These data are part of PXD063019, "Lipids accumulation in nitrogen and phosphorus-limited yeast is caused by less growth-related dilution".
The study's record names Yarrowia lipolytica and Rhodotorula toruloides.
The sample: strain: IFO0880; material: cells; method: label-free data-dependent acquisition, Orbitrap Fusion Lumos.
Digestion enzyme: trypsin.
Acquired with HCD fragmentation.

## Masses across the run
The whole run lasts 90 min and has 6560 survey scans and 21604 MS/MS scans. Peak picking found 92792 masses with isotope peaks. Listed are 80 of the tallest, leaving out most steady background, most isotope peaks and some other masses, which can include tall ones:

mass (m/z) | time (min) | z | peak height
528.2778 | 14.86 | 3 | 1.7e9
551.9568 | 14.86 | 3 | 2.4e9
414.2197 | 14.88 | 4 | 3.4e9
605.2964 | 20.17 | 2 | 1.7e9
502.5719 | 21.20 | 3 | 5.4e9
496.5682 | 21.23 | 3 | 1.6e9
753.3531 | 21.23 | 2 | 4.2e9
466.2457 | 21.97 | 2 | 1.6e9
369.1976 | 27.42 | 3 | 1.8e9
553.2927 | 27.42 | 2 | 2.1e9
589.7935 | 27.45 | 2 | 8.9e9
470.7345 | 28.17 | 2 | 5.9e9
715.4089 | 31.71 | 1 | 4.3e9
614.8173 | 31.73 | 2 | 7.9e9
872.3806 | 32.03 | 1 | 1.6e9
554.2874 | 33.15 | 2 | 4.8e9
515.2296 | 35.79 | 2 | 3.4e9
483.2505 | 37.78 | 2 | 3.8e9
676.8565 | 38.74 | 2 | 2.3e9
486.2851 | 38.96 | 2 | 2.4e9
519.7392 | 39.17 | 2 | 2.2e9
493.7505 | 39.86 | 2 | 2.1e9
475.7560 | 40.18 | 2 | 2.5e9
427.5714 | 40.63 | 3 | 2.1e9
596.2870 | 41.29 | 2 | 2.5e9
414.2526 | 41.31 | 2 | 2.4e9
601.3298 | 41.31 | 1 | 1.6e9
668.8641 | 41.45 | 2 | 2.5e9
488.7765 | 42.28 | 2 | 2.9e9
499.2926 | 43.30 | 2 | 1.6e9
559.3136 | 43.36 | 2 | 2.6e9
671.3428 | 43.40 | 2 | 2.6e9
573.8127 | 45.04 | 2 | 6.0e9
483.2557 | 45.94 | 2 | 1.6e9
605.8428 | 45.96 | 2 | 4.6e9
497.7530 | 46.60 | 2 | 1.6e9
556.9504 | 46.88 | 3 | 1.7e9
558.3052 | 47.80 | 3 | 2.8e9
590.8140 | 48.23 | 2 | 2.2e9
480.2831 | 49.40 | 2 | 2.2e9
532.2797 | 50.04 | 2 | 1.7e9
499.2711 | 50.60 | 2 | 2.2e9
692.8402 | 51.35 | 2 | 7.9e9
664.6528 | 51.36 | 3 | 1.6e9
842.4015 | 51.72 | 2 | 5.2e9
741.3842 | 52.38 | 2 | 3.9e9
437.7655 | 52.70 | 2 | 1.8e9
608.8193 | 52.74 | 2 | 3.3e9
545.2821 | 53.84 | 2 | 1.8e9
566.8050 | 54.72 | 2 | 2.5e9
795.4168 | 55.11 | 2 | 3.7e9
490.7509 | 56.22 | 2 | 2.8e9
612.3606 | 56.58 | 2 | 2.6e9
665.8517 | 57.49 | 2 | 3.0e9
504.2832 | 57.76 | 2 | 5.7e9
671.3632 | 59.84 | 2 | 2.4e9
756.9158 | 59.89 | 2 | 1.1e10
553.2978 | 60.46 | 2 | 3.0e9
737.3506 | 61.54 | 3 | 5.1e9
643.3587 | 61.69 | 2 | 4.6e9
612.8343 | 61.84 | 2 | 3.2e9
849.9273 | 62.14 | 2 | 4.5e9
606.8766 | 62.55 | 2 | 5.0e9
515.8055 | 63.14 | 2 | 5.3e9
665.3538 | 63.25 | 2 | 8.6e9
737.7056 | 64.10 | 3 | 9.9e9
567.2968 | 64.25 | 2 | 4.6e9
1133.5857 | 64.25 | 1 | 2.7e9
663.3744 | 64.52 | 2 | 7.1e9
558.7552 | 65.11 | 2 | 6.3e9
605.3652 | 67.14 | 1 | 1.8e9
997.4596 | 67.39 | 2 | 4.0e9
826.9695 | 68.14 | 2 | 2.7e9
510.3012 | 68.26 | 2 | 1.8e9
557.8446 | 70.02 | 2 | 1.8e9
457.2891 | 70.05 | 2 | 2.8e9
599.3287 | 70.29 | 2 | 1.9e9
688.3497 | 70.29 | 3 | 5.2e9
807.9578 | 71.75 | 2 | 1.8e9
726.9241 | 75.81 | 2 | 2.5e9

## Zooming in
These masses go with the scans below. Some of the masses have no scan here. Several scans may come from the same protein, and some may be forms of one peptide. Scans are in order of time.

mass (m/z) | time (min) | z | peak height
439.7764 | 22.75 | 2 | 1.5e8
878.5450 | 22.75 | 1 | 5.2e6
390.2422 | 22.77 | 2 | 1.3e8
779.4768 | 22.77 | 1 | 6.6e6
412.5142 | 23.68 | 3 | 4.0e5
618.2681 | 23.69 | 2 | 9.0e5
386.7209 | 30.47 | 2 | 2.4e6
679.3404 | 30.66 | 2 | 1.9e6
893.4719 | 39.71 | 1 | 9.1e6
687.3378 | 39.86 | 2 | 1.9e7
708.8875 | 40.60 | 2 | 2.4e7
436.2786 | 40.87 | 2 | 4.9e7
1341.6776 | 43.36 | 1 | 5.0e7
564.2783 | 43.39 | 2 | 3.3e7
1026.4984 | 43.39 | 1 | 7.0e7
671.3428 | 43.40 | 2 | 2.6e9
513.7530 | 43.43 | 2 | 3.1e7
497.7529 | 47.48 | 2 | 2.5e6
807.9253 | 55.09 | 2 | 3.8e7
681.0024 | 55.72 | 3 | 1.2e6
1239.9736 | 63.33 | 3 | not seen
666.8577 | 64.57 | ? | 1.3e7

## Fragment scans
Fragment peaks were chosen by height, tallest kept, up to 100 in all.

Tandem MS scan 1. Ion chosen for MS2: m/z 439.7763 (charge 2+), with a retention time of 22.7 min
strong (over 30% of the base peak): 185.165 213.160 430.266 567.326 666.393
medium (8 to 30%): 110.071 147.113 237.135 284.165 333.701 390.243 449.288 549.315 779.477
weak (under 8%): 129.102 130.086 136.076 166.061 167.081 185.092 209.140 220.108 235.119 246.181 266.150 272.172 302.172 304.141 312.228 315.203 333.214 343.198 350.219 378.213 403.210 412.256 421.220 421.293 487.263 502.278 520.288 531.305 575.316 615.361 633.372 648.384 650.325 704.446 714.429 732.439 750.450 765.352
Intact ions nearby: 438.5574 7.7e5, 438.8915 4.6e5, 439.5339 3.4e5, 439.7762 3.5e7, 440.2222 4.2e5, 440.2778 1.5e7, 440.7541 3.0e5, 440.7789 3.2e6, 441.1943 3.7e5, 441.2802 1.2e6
ID: VIVHPSVK [99%]
Marked peaks:
  666.393 y(6)
  185.165 a(2)
  430.266 y(4)
  213.160 b(2)
  567.326 y(5)
  333.701 y(6)^2+
  390.243 y(7)^2+
  779.477 y(7)
  549.315 y(5)-H2O
  237.135 VH internal
  284.165 y(5)^2+
  110.071 immonium H
  147.113 y(1)
  449.288 b(4)
  412.256 y(4)-H2O
  333.214 y(3)
  235.119 HP internal
  129.102 y(1)-H2O
  130.086 y(1)-NH3
  421.293 a(4)
  421.220 VHPS internal
  350.219 IVH internal
  633.372 b(6)
  648.384 y(6)-H2O
  732.439 b(7)
  246.181 y(2)
  714.429 b(7)-H2O
  209.140 VH-CO internal
  312.228 b(3)
  704.446 a(7)
  615.361 b(6)-H2O
  315.203 y(3)-H2O
  185.092 PS internal
  167.081 PS-H2O internal

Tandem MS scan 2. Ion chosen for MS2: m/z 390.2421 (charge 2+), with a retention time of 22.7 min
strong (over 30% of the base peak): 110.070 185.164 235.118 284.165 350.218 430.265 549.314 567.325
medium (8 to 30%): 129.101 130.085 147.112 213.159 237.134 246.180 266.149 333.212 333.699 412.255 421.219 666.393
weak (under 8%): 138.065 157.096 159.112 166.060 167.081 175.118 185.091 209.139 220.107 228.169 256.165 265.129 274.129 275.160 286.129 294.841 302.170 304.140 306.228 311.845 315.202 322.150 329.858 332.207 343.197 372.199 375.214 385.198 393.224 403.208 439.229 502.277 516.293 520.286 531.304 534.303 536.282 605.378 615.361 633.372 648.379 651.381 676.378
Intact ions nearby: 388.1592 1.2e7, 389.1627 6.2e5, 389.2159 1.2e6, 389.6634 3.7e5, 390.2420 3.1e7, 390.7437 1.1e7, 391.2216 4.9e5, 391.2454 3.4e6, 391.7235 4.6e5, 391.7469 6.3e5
Relative to scan 1, this peptide measures about 99.07 Da lighter. The two peak together, so the shorter may have broken off the longer in the ion source. The peaks in common include that scan's y(1), y(2), y(3), y(4), y(5), y(5)^2+, y(6) and y(6)^2+. Shifted by that mass: that scan's b(3) to 213.159 (b(2) here), b(4) to 350.218 (b(3) here), b(6) to 534.303 (b(5) here), b(7) to 633.372 (b(6) here).
ID: IVHPSVK [99%]
Marked peaks:
  430.265 y(4)
  284.165 y(5)^2+
  185.164 a(2)
  567.325 y(5)
  549.314 y(5)-H2O
  110.070 immonium H
  350.218 b(3)
  235.118 HP internal
  666.393 y(6)
  333.212 y(3)
  333.699 y(6)^2+
  147.112 y(1)
  129.101 y(1)-H2O
  237.134 VH internal
  130.085 y(1)-NH3
  213.159 b(2)
  412.255 y(4)-H2O
  246.180 y(2)
  421.219 VHPS internal
  304.140 HPS-H2O internal
  332.207 b(3)-H2O
  315.202 y(3)-H2O
  185.091 PS internal
  167.081 PS-H2O internal
  275.160 y(5)-H2O^2+
  534.303 b(5)
  615.361 b(6)-H2O
  322.150 HPS internal
  516.293 b(5)-H2O
  209.139 VH-CO internal
  605.378 a(6)
  633.372 b(6)
  228.169 y(2)-H2O
  648.379 y(6)-H2O
  157.096 PS-CO internal

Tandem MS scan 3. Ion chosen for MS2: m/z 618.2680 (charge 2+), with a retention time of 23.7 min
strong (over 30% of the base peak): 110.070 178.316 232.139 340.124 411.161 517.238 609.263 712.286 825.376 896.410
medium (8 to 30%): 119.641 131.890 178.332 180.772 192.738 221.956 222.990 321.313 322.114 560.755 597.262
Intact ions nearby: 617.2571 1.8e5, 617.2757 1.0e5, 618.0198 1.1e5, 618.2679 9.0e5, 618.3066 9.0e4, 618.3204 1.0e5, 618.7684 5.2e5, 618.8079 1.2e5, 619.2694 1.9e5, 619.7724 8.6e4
ID: DSHALDSYDGR [99%]
Marked peaks:
  896.410 y(8)
  517.238 y(9)^2+
  825.376 y(7)
  411.161 b(4)
  712.286 y(6)
  110.070 immonium H
  340.124 b(3)
  232.139 y(2)
  609.263 precursor-H2O^2+
  560.755 y(10)^2+
  322.114 b(3)-H2O
  597.262 y(5)

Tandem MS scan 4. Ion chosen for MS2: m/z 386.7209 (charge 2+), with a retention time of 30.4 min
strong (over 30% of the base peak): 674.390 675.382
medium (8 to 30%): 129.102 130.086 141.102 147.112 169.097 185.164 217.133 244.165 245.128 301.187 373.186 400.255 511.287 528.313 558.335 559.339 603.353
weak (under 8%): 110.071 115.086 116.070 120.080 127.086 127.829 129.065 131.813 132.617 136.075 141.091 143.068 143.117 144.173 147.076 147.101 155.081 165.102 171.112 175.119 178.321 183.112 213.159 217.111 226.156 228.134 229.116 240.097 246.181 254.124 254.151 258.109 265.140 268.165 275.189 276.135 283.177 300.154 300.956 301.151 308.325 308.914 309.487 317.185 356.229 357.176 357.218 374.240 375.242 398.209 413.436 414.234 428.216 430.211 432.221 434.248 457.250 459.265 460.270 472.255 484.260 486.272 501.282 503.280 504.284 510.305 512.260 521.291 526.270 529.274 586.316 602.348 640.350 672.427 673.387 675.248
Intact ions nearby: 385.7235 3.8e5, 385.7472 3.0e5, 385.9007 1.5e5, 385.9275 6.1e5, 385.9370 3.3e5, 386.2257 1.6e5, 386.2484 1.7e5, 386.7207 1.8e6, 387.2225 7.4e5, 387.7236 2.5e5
ID: PFQVGPK [99%]
Marked peaks:
  675.382 y(6)
  217.133 a(2)
  301.187 y(3)
  528.313 y(5)
  511.287 y(5)-NH3
  400.255 y(4)
  129.102 y(1)-H2O
  244.165 y(2)
  147.112 y(1)
  245.128 b(2)
  373.186 b(3)
  130.086 y(1)-NH3
  276.135 FQ internal
  155.081 GP internal
  120.080 immonium F
  127.086 GP-CO internal
  529.274 b(5)
  283.177 y(3)-H2O
  226.156 y(2)-H2O
  432.221 FQVG internal
  228.134 QV internal
  501.282 a(5)
  472.255 b(4)
  254.151 VGP internal

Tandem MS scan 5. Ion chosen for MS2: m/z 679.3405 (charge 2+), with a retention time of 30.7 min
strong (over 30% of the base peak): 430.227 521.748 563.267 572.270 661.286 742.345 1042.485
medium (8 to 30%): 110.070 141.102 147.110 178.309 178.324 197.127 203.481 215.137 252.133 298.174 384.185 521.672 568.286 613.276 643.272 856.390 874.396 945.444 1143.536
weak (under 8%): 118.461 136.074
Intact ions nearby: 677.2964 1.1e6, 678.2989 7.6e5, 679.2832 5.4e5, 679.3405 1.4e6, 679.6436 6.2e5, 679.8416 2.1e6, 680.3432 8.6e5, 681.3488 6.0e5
ID: ITTPANW(ox)QPGEK [70%]
Marked peaks:
  1042.485 y(9)
  521.748 y(9)^2+
  742.345 y(6)-H2O
  563.267 y(10)-H2O^2+
  430.227 y(4)
  572.270 y(10)^2+
  298.174 b(3)-H2O
  197.127 b(2)-H2O
  1143.536 y(10)
  856.390 y(7)-H2O
  945.444 y(8)
  874.396 y(7)
  215.137 b(2)
  384.185 TPAN internal
  147.110 y(1)

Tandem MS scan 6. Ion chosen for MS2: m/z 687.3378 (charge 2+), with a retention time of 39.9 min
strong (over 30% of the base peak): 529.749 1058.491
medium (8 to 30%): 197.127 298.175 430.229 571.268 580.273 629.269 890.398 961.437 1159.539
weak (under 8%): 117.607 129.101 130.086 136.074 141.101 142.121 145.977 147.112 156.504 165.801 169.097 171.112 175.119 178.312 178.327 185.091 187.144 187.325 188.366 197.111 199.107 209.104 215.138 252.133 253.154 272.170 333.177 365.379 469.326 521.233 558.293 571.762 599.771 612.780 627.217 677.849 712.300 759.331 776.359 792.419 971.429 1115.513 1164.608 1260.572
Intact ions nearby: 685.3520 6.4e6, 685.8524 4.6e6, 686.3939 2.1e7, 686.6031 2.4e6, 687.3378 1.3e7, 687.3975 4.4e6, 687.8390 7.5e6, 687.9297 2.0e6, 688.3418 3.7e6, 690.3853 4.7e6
ID: ITTPANW(diox)QPGEK [90%]
Marked peaks:
  529.749 y(9)^2+
  1058.491 y(9)
  580.273 y(10)^2+
  197.127 b(2)-H2O
  430.229 y(4)
  571.268 y(10)-H2O^2+
  298.175 b(3)-H2O
  890.398 y(7)
  961.437 y(8)
  1159.539 y(10)
  629.269 PANW(diox)Q internal
  215.138 b(2)
  187.144 a(2)
  776.359 y(6)
  147.112 y(1)
  141.101 PA-CO internal
  759.331 y(6)-NH3
  521.233 y(9)-NH3^2+
  571.762 y(10)-NH3^2+
  129.101 y(1)-H2O
  130.086 y(1)-NH3
  558.293 y(5)
  333.177 y(3)
  199.107 TP internal
  171.112 TP-CO internal
  169.097 PA internal

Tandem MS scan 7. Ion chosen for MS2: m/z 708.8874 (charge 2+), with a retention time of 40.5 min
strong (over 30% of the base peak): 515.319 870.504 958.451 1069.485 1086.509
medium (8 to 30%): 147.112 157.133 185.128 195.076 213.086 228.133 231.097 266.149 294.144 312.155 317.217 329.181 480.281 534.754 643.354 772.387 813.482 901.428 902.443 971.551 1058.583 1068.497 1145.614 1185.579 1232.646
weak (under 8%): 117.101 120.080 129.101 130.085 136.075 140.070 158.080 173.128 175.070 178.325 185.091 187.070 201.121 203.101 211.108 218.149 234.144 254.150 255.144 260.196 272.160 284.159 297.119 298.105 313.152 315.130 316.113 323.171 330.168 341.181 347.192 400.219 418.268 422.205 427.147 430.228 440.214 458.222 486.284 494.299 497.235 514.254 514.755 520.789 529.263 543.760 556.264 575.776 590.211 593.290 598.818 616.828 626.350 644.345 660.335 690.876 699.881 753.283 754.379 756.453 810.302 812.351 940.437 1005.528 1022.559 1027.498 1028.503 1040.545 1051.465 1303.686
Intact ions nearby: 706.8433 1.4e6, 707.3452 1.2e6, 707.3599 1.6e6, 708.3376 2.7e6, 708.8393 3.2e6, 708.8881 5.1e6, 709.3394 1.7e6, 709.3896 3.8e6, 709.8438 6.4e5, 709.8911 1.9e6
ID: LASSSTGGLQPSLAK [99%]
Marked peaks:
  515.319 y(5)
  870.504 y(9)
  1232.646 y(13)
  971.551 y(10)
  1058.583 y(11)
  185.128 b(2)
  228.133 GGL internal
  1145.614 y(12)
  147.112 y(1)
  813.482 y(8)
  157.133 a(2)
  329.181 TGGL internal
  218.149 y(2)
  272.160 b(3)
  130.085 y(1)-NH3
  699.881 precursor-H2O^2+
  626.350 y(6)-NH3
  341.181 b(4)-H2O
  616.828 y(13)^2+
  129.101 y(1)-H2O
  756.453 y(7)
  1303.686 y(14)
  313.152 QPS internal
  520.789 y(11)-H2O^2+
  529.263 b(6)-H2O
  254.150 b(3)-H2O
  201.121 y(2)-NH3
  418.268 y(4)
  486.284 y(10)^2+
Another precursor seems to contribute: ETVQGEEYYGIK/2 at m/z 708.34, with b(2) 231.097, y(2) 260.196, y(3) 317.217, b(3) 330.168, b(4) 458.222, y(4) 480.281, y(6) 772.387, y(7) 901.428, y(8) 958.451, y(9) 1086.509, y(10) 1185.579

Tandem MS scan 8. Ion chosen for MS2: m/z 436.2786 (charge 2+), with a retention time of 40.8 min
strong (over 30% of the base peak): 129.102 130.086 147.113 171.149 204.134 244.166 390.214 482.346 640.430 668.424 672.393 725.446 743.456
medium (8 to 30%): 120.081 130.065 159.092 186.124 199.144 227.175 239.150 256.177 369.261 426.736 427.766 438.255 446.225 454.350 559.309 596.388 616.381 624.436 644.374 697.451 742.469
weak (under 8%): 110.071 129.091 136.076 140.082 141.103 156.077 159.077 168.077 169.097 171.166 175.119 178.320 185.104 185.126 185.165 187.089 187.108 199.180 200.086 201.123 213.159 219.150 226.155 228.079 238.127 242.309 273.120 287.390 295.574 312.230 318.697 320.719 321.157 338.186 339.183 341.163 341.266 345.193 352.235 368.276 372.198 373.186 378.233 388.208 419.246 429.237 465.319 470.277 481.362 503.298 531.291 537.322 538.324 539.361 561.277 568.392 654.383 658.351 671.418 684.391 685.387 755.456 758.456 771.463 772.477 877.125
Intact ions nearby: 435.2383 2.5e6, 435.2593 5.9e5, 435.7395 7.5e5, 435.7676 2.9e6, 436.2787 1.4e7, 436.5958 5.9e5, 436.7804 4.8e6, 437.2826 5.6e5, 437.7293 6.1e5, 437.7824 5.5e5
ID: VRIIWGK [95%]
Marked peaks:
  725.446 b(6)
  668.424 b(5)
  204.134 y(2)
  129.102 y(1)-H2O
  482.346 b(4)
  147.113 y(1)
  640.430 a(5)
  390.214 y(3)
  130.086 y(1)-NH3
  697.451 a(6)
  186.124 y(2)-H2O
  454.350 a(4)
  159.092 immonium W
  239.150 b(2)-NH3
  256.177 b(2)
  427.766 precursor-NH3^2+
  616.381 y(5)
  369.261 b(3)
  227.175 II internal
  352.235 b(3)-NH3
  187.108 y(2)-NH3
  503.298 y(4)
  772.477 y(6)
  341.266 a(3)
  199.180 II-CO internal
  465.319 b(4)-NH3
  373.186 y(3)-NH3
  378.233 y(6)-NH3^2+
  755.456 y(6)-NH3
  470.277 IIWG internal

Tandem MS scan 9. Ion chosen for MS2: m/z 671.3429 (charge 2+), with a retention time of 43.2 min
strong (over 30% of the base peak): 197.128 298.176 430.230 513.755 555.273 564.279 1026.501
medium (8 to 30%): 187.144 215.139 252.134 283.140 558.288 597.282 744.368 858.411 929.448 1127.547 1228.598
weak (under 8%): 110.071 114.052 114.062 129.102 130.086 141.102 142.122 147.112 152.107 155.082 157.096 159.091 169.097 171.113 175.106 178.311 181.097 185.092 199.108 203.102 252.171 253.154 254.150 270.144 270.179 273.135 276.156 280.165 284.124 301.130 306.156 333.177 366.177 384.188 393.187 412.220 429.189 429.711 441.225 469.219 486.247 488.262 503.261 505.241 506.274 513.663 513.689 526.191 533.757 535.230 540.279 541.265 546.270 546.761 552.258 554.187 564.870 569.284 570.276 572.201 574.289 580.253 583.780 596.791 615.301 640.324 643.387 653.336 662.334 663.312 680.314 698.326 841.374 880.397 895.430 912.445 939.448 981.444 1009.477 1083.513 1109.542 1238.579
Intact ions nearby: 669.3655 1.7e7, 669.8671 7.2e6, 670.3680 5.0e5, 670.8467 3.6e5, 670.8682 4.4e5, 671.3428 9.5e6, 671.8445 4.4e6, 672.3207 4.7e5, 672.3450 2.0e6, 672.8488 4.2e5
Relative to scan 6, this peptide measures about 31.99 Da lighter. The peaks in common include that scan's b(2), y(1), y(3), y(4) and y(5). Moved by the same mass, divided by the ion's charge: that scan's y(6) to 744.368, y(7) to 858.411, y(8) to 929.448, y(9) to 1026.501, y(9)^2+ to 513.755.
ID: ITTPANWQPGEK [99%]
Marked peaks:
  1026.501 y(9)
  513.755 y(9)^2+
  430.230 y(4)
  555.273 y(10)-H2O^2+
  564.279 y(10)^2+
  197.128 b(2)-H2O
  298.176 b(3)-H2O
  858.411 y(7)
  1127.547 y(10)
  929.448 y(8)
  597.282 PANWQ internal
  187.144 a(2)
  744.368 y(6)
  215.139 b(2)
  252.134 TPA-H2O internal
  558.288 y(5)
  283.140 PAN internal
  1228.598 y(11)
  147.112 y(1)
  505.241 y(9)-NH3^2+
  541.265 y(5)-NH3
  169.097 PA internal
  141.102 PA-CO internal
  185.092 TT-H2O internal
  284.124 PGE internal
  333.177 y(3)
  171.113 TP-CO internal
  129.102 y(1)-H2O
  1009.477 y(9)-NH3
  540.279 y(5)-H2O
  199.108 TP internal
  469.219 PANW internal
  412.220 y(4)-H2O
  130.086 y(1)-NH3
  270.144 TPA internal
  662.334 precursor-H2O^2+
  203.102 TT internal
  181.097 TP-H2O internal
  429.189 NWQ internal
  384.188 TPAN internal
  276.156 y(2)
  301.130 NW internal
  895.430 b(8)-NH3
  159.091 immonium W
  155.082 PG internal
  429.711 y(7)^2+
  1109.542 y(10)-H2O
  273.135 NW-CO internal

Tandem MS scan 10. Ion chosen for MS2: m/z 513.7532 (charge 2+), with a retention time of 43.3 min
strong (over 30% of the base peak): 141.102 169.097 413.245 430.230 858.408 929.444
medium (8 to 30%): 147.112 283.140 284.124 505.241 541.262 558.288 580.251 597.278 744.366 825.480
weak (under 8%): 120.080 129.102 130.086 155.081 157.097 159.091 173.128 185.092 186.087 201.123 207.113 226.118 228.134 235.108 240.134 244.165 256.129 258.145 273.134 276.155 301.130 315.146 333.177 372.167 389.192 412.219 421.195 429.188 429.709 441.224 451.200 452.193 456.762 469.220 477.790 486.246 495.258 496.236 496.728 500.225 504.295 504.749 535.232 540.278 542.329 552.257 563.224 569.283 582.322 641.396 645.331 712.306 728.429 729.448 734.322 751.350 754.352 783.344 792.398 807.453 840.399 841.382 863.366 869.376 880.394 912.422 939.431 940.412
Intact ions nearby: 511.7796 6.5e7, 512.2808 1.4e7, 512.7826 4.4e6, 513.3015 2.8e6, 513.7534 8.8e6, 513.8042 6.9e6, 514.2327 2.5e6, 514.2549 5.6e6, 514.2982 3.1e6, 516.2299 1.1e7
Relative to scan 9, this peptide measures about 315.18 Da lighter. The two peak together, so the shorter may have broken off the longer in the ion source. The peaks in common include that scan's y(2), y(3), y(4), y(5), y(6), y(7), y(7)^2+ and y(8).
ID: PANWQPGEK [99%]
Marked peaks:
  430.230 y(4)
  858.408 y(7)
  929.444 y(8)
  141.102 a(2)
  169.097 b(2)
  505.241 precursor-NH3^2+
  283.140 b(3)
  744.366 y(6)
  597.278 b(5)
  541.262 y(5)-NH3
  147.112 y(1)
  558.288 y(5)
  284.124 PGE internal
  580.251 b(5)-NH3
  540.278 y(5)-H2O
  441.224 a(4)
  469.220 b(4)
  841.382 y(7)-NH3
  129.102 y(1)-H2O
  412.219 y(4)-H2O
  333.177 y(3)
  130.086 y(1)-NH3
  912.422 y(8)-NH3
  429.188 NWQ internal
  276.155 y(2)
  301.130 NW internal
  258.145 y(2)-H2O
  315.146 WQ internal
  452.193 b(4)-NH3
  273.134 NW-CO internal
  159.091 immonium W
  880.394 b(8)
  863.366 b(8)-NH3
  504.749 precursor-H2O^2+
  372.167 ANW internal
  569.283 a(5)
  500.225 ANWQ internal
  155.081 PG internal
  186.087 AN internal
  751.350 b(7)
  734.322 b(7)-NH3
  226.118 QP internal
  429.709 y(7)^2+
  421.195 y(7)-NH3^2+
  840.399 y(7)-H2O

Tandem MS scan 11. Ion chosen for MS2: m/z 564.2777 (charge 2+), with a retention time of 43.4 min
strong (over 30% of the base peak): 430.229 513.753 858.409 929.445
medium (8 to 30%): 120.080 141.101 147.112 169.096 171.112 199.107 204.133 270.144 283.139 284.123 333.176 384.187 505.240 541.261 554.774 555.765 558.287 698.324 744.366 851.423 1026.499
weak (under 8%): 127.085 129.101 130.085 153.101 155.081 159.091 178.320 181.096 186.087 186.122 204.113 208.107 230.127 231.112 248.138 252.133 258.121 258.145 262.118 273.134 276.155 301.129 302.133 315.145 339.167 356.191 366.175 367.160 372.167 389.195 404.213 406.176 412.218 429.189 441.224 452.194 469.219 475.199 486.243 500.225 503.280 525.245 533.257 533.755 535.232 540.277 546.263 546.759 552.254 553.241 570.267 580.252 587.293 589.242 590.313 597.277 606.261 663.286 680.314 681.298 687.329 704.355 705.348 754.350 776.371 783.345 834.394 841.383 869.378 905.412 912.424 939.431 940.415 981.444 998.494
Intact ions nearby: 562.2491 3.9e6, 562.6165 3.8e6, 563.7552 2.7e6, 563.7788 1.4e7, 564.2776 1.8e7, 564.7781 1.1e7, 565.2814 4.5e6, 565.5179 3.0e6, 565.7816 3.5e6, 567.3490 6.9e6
Relative to scan 10, this peptide measures about 101.05 Da heavier. The peaks in common include that scan's y(1), y(2), y(3), y(4), y(5), y(6), y(7) and y(8). Moved by the same mass: scan 10's b(2) to 270.144 (b(3) here), b(3) to 384.187 (b(4) here), b(4) to 570.267 (b(5) here), b(5) to 698.324 (b(6) here), b(8) to 981.444 (b(9) here).
ID: TPANWQPGEK [99%]
Marked peaks:
  430.229 y(4)
  513.753 y(9)^2+
  929.445 y(8)
  858.409 y(7)
  171.112 a(2)
  744.366 y(6)
  199.107 b(2)
  555.765 precursor-NH3^2+
  270.144 b(3)
  505.240 y(9)-NH3^2+
  541.261 y(5)-NH3
  147.112 y(1)
  169.096 PA internal
  333.176 y(3)
  558.287 y(5)
  384.187 b(4)
  283.139 PAN internal
  698.324 b(6)
  141.101 PA-CO internal
  1026.499 y(9)
  284.123 PGE internal
  129.101 y(1)-H2O
  540.277 y(5)-H2O
  597.277 PANWQ internal
  252.133 b(3)-H2O
  570.267 b(5)
  681.298 b(6)-NH3
  130.085 y(1)-NH3
  412.218 y(4)-H2O
  155.081 PG internal
  680.314 b(6)-H2O
  841.383 y(7)-NH3
  159.091 immonium W
  367.160 b(4)-NH3
  912.424 y(8)-NH3
  469.219 PANW internal
  276.155 y(2)
  981.444 b(9)
  552.254 b(5)-H2O
  372.167 ANW internal
  429.189 NWQ internal
  258.145 y(2)-H2O
  315.145 WQ internal
  553.241 b(5)-NH3
  834.394 b(8)-H2O
  301.129 NW internal
  186.087 AN internal
  500.225 ANWQ internal
  181.096 b(2)-H2O
  366.175 b(4)-H2O
  273.134 NW-CO internal
  356.191 a(4)
  127.085 PG-CO internal

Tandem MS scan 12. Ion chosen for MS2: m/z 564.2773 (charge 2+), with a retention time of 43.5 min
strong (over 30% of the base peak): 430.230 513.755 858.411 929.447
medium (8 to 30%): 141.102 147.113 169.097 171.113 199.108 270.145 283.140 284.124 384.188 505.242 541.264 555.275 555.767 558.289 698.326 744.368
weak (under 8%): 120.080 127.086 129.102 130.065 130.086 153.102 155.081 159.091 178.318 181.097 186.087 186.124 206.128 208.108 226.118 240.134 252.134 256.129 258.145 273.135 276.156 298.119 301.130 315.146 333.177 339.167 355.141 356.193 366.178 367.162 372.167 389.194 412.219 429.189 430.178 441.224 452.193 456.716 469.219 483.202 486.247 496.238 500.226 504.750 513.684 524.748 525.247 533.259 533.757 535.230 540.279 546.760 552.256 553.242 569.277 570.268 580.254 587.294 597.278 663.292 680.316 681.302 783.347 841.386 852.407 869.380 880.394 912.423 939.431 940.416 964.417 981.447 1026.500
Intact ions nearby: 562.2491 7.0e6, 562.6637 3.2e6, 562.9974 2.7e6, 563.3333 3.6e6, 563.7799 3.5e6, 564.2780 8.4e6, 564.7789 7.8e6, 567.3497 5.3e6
The same precursor as scan 11 and at about the same time. Shared peaks include scan 11's y(3), y(4), y(5), y(6), y(7), y(8), y(9) and y(9)^2+.
ID: TPANWQPGEK [99%]
Marked peaks:
  430.230 y(4)
  513.755 y(9)^2+
  929.447 y(8)
  858.411 y(7)
  171.113 a(2)
  744.368 y(6)
  199.108 b(2)
  555.767 precursor-NH3^2+
  270.145 b(3)
  505.242 y(9)-NH3^2+
  555.275 precursor-H2O^2+
  541.264 y(5)-NH3
  169.097 PA internal
  283.140 PAN internal
  147.113 y(1)
  141.102 PA-CO internal
  558.289 y(5)
  384.188 b(4)
  698.326 b(6)
  284.124 PGE internal
  252.134 b(3)-H2O
  1026.500 y(9)
  333.177 y(3)
  540.279 y(5)-H2O
  129.102 y(1)-H2O
  597.278 PANWQ internal
  412.219 y(4)-H2O
  570.268 b(5)
  681.302 b(6)-NH3
  159.091 immonium W
  130.086 y(1)-NH3
  680.316 b(6)-H2O
  912.423 y(8)-NH3
  155.081 PG internal
  841.386 y(7)-NH3
  276.156 y(2)
  469.219 PANW internal
  258.145 y(2)-H2O
  315.146 WQ internal
  367.162 b(4)-NH3
  429.189 NWQ internal
  552.256 b(5)-H2O
  301.130 NW internal
  372.167 ANW internal
  181.097 b(2)-H2O
  186.087 AN internal
  553.242 b(5)-NH3
  981.447 b(9)
  273.135 NW-CO internal
  852.407 b(8)
  456.716 y(8)-NH3^2+
  356.193 a(4)
  500.226 ANWQ internal
  127.086 PG-CO internal
  504.750 y(9)-H2O^2+
  366.178 b(4)-H2O
  964.417 b(9)-NH3
  226.118 QP internal

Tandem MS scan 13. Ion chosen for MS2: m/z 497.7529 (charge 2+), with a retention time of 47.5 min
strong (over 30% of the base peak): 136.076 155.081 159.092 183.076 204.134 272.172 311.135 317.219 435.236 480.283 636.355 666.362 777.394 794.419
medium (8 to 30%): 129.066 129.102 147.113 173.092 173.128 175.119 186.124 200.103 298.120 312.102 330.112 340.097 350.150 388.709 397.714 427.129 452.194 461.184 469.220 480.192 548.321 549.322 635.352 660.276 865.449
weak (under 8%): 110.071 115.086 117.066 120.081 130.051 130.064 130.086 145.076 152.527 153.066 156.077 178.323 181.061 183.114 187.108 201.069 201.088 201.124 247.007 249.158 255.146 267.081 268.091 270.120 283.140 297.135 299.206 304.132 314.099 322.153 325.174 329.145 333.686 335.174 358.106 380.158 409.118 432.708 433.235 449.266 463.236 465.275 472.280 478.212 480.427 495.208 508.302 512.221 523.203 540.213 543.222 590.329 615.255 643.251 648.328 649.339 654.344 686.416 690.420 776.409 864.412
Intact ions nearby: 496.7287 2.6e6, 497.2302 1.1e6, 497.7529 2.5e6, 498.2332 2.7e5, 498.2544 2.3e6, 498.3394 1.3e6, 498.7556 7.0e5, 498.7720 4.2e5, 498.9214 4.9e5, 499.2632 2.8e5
ID: EAQWYLGK [99%]
Marked peaks:
  666.362 y(5)
  204.134 y(2)
  480.283 y(4)
  311.135 b(3)-H2O
  317.219 y(3)
  777.394 y(6)-NH3
  794.419 y(6)
  136.076 immonium Y
  159.092 immonium W
  183.076 b(2)-H2O
  173.092 a(2)
  129.102 y(1)-H2O
  147.113 y(1)
  200.103 AQ internal
  186.124 y(2)-H2O
  865.449 y(7)
  350.150 WY internal
  397.714 y(6)^2+
  660.276 b(5)-H2O
  201.088 b(2)
  130.086 y(1)-NH3
  322.153 WY-CO internal
  329.145 b(3)
  649.339 y(5)-NH3
  463.236 WYL internal
  187.108 y(2)-NH3
  299.206 y(3)-H2O
  325.174 y(5)-NH3^2+
  478.212 QWY internal
  333.686 y(5)^2+
  433.235 y(7)^2+

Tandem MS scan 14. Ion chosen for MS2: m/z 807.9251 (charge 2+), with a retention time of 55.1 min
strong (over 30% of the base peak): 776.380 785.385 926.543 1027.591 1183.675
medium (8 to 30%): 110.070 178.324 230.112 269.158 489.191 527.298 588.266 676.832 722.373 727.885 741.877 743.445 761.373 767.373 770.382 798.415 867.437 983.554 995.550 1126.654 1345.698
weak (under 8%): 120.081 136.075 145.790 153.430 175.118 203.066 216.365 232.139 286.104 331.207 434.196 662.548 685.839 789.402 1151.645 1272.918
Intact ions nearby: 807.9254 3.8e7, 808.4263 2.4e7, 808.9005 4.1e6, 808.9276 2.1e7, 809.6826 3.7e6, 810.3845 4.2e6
ID: SDTQGVTPSALQVVGR [99%]
Marked peaks:
  926.543 y(9)
  1027.591 y(10)
  1183.675 y(12)
  1126.654 y(11)
  230.112 TQ internal
  588.266 b(6)
  489.191 b(5)
  232.139 y(2)
  286.104 b(3)-H2O
  203.066 b(2)
  331.207 y(3)
  175.118 y(1)

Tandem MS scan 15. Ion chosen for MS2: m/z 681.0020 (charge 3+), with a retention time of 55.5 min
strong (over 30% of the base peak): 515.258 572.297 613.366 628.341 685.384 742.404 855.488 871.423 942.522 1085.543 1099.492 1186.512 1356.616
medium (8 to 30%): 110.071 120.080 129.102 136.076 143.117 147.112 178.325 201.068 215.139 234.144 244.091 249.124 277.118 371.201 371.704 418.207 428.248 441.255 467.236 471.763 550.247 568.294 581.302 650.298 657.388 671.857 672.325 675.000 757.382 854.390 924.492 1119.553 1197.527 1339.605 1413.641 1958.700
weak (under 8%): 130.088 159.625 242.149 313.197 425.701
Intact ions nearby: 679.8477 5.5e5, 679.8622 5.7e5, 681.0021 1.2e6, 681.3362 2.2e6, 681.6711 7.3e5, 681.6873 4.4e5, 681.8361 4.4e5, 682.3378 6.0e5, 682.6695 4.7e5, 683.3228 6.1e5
ID: RGVQMIGLSC(nem)NELGSHSK [99%]
Marked peaks:
  742.404 b(7)
  572.297 b(5)
  855.488 b(8)
  1186.512 y(10)
  685.384 b(6)
  628.341 y(6)
  1099.492 y(9)
  515.258 y(5)
  942.522 b(9)
  1356.616 y(12)
  871.423 y(8)
  675.000 precursor-H2O^3+
  441.255 b(4)
  550.247 y(9)^2+
  757.382 y(7)
  249.124 y(5)-H2O^2+
  1413.641 b(12)
  147.112 y(1)
  234.144 y(2)
  471.763 b(9)^2+
  924.492 b(9)-H2O
  129.102 y(1)-H2O
  371.704 b(7)^2+
  657.388 a(6)
  244.091 NE internal
  650.298 y(11)^2+
  110.071 immonium H
  854.390 y(8)-NH3
  1339.605 y(12)-NH3
  371.201 y(3)
  428.248 b(8)^2+
  313.197 b(3)
  130.088 y(1)-NH3

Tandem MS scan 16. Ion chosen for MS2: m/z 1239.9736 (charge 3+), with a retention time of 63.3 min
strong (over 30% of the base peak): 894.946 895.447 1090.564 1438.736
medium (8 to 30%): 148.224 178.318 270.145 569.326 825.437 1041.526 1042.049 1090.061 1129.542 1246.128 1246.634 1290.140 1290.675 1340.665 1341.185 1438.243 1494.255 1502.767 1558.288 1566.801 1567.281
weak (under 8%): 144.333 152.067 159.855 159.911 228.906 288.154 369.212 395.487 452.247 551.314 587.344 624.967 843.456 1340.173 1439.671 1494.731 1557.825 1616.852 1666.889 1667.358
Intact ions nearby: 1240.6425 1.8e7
ID: SLSVTVQQPVTSPTNPPPVPPPPRDPAVESAEAEAR [90%]
Marked peaks:
  895.447 y(17)^2+ isotope
  1090.564 y(21)^2+ isotope
  894.946 y(17)^2+
  1246.634 y(24)^2+ isotope
  1438.243 y(28)^2+
  1090.061 y(21)^2+
  1129.542 y(11)
  1340.665 y(26)^2+ isotope
  1246.128 y(24)^2+
  270.145 b(3)-H2O
  569.326 b(6)-H2O
  825.437 b(8)-H2O
  1041.526 y(20)^2+
  369.212 b(4)-H2O
  288.154 b(3)
  1340.173 y(26)^2+
  843.456 b(8)
  587.344 b(6)

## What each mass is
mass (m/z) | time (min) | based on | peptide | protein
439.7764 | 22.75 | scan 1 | VIVHPSVK | AMMECR1 domain containing protein (A0A511KHF8)
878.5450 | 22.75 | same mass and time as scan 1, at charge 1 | VIVHPSVK | AMMECR1 domain containing protein (A0A511KHF8)
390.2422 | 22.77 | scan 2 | IVHPSVK | AMMECR1 domain containing protein (A0A511KHF8)
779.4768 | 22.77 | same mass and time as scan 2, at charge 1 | IVHPSVK | AMMECR1 domain containing protein (A0A511KHF8)
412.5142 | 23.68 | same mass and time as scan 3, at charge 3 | DSHALDSYDGR | CBF/Mak21 family-domain containing protein (A0A2T0AGQ8)
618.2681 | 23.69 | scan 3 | DSHALDSYDGR | CBF/Mak21 family-domain containing protein (A0A2T0AGQ8)
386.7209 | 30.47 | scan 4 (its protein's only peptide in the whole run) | PFQVGPK | BY PROTMAP: gi|472580850|gb|EMS18617.1| protein of rRNA processing protein family [Rhodosporidium toruloides NP11] gi|647403504|emb|CDR49618.1| RHTO0S28e01794g1_1 [Rhodosporidium toruloides] (A0A0K3CD22) (rests on one peptide)
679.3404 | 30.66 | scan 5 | ITTPANW(ox)QPGEK (uncertain) | AMMECR1 domain containing protein (A0A511KHF8), if the peptide is right
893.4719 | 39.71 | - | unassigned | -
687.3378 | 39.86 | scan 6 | ITTPANW(diox)QPGEK | AMMECR1 domain containing protein (A0A511KHF8)
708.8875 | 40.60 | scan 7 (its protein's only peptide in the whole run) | LASSSTGGLQPSLAK | Peptidase S54 rhomboid domain-containing protein (A0A0K3C998) (rests on one peptide)
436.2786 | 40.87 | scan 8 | VRIIWGK | 60S ribosomal protein l33 (A0A511KE95)
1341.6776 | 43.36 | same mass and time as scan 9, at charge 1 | ITTPANWQPGEK | AMMECR1 domain containing protein (A0A511KHF8)
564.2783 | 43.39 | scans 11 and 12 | TPANWQPGEK | AMMECR1 domain containing protein (A0A511KHF8)
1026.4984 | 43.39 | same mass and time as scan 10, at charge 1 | PANWQPGEK | AMMECR1 domain containing protein (A0A511KHF8)
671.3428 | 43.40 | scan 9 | ITTPANWQPGEK | AMMECR1 domain containing protein (A0A511KHF8)
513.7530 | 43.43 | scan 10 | PANWQPGEK | AMMECR1 domain containing protein (A0A511KHF8)
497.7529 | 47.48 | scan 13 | EAQWYLGK | 60S ribosomal protein l33 (A0A511KE95)
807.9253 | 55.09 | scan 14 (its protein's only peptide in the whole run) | SDTQGVTPSALQVVGR | BY PROTMAP: gi|472585841|gb|EMS23383.1| cytochrome b561 [Rhodosporidium toruloides NP11] gi|647395765|emb|CDR37448.1| RHTO0S02e14994g1_1 [Rhodosporidium toruloides] (A0A0K3CDL1) (rests on one peptide)
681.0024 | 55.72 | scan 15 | RGVQMIGLSC(nem)NELGSHSK | AMMECR1 domain containing protein (A0A511KHF8)
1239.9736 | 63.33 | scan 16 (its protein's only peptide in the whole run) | SLSVTVQQPVTSPTNPPPVPPPPRDPAVESAEAEAR | RHTO0S11e05336g1_1 (A0A061BFT1) (rests on one peptide)
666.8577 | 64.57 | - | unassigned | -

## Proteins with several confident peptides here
- Scans 1, 2, 6, 9, 10, 11, 12 and 15: 6 peptides of AMMECR1 domain containing protein (Rt10032_c09g3828, A0A511KHF8). These scans cover residues 317-334 and 427-446 of its 470 residues. Scan 5 may belong here too.
- Scans 8 and 13: 2 peptides of 60S ribosomal protein l33 (Rt10032_c06g2708, A0A511KE95). These scans cover residues 41-48 and 65-71 of its 108 residues.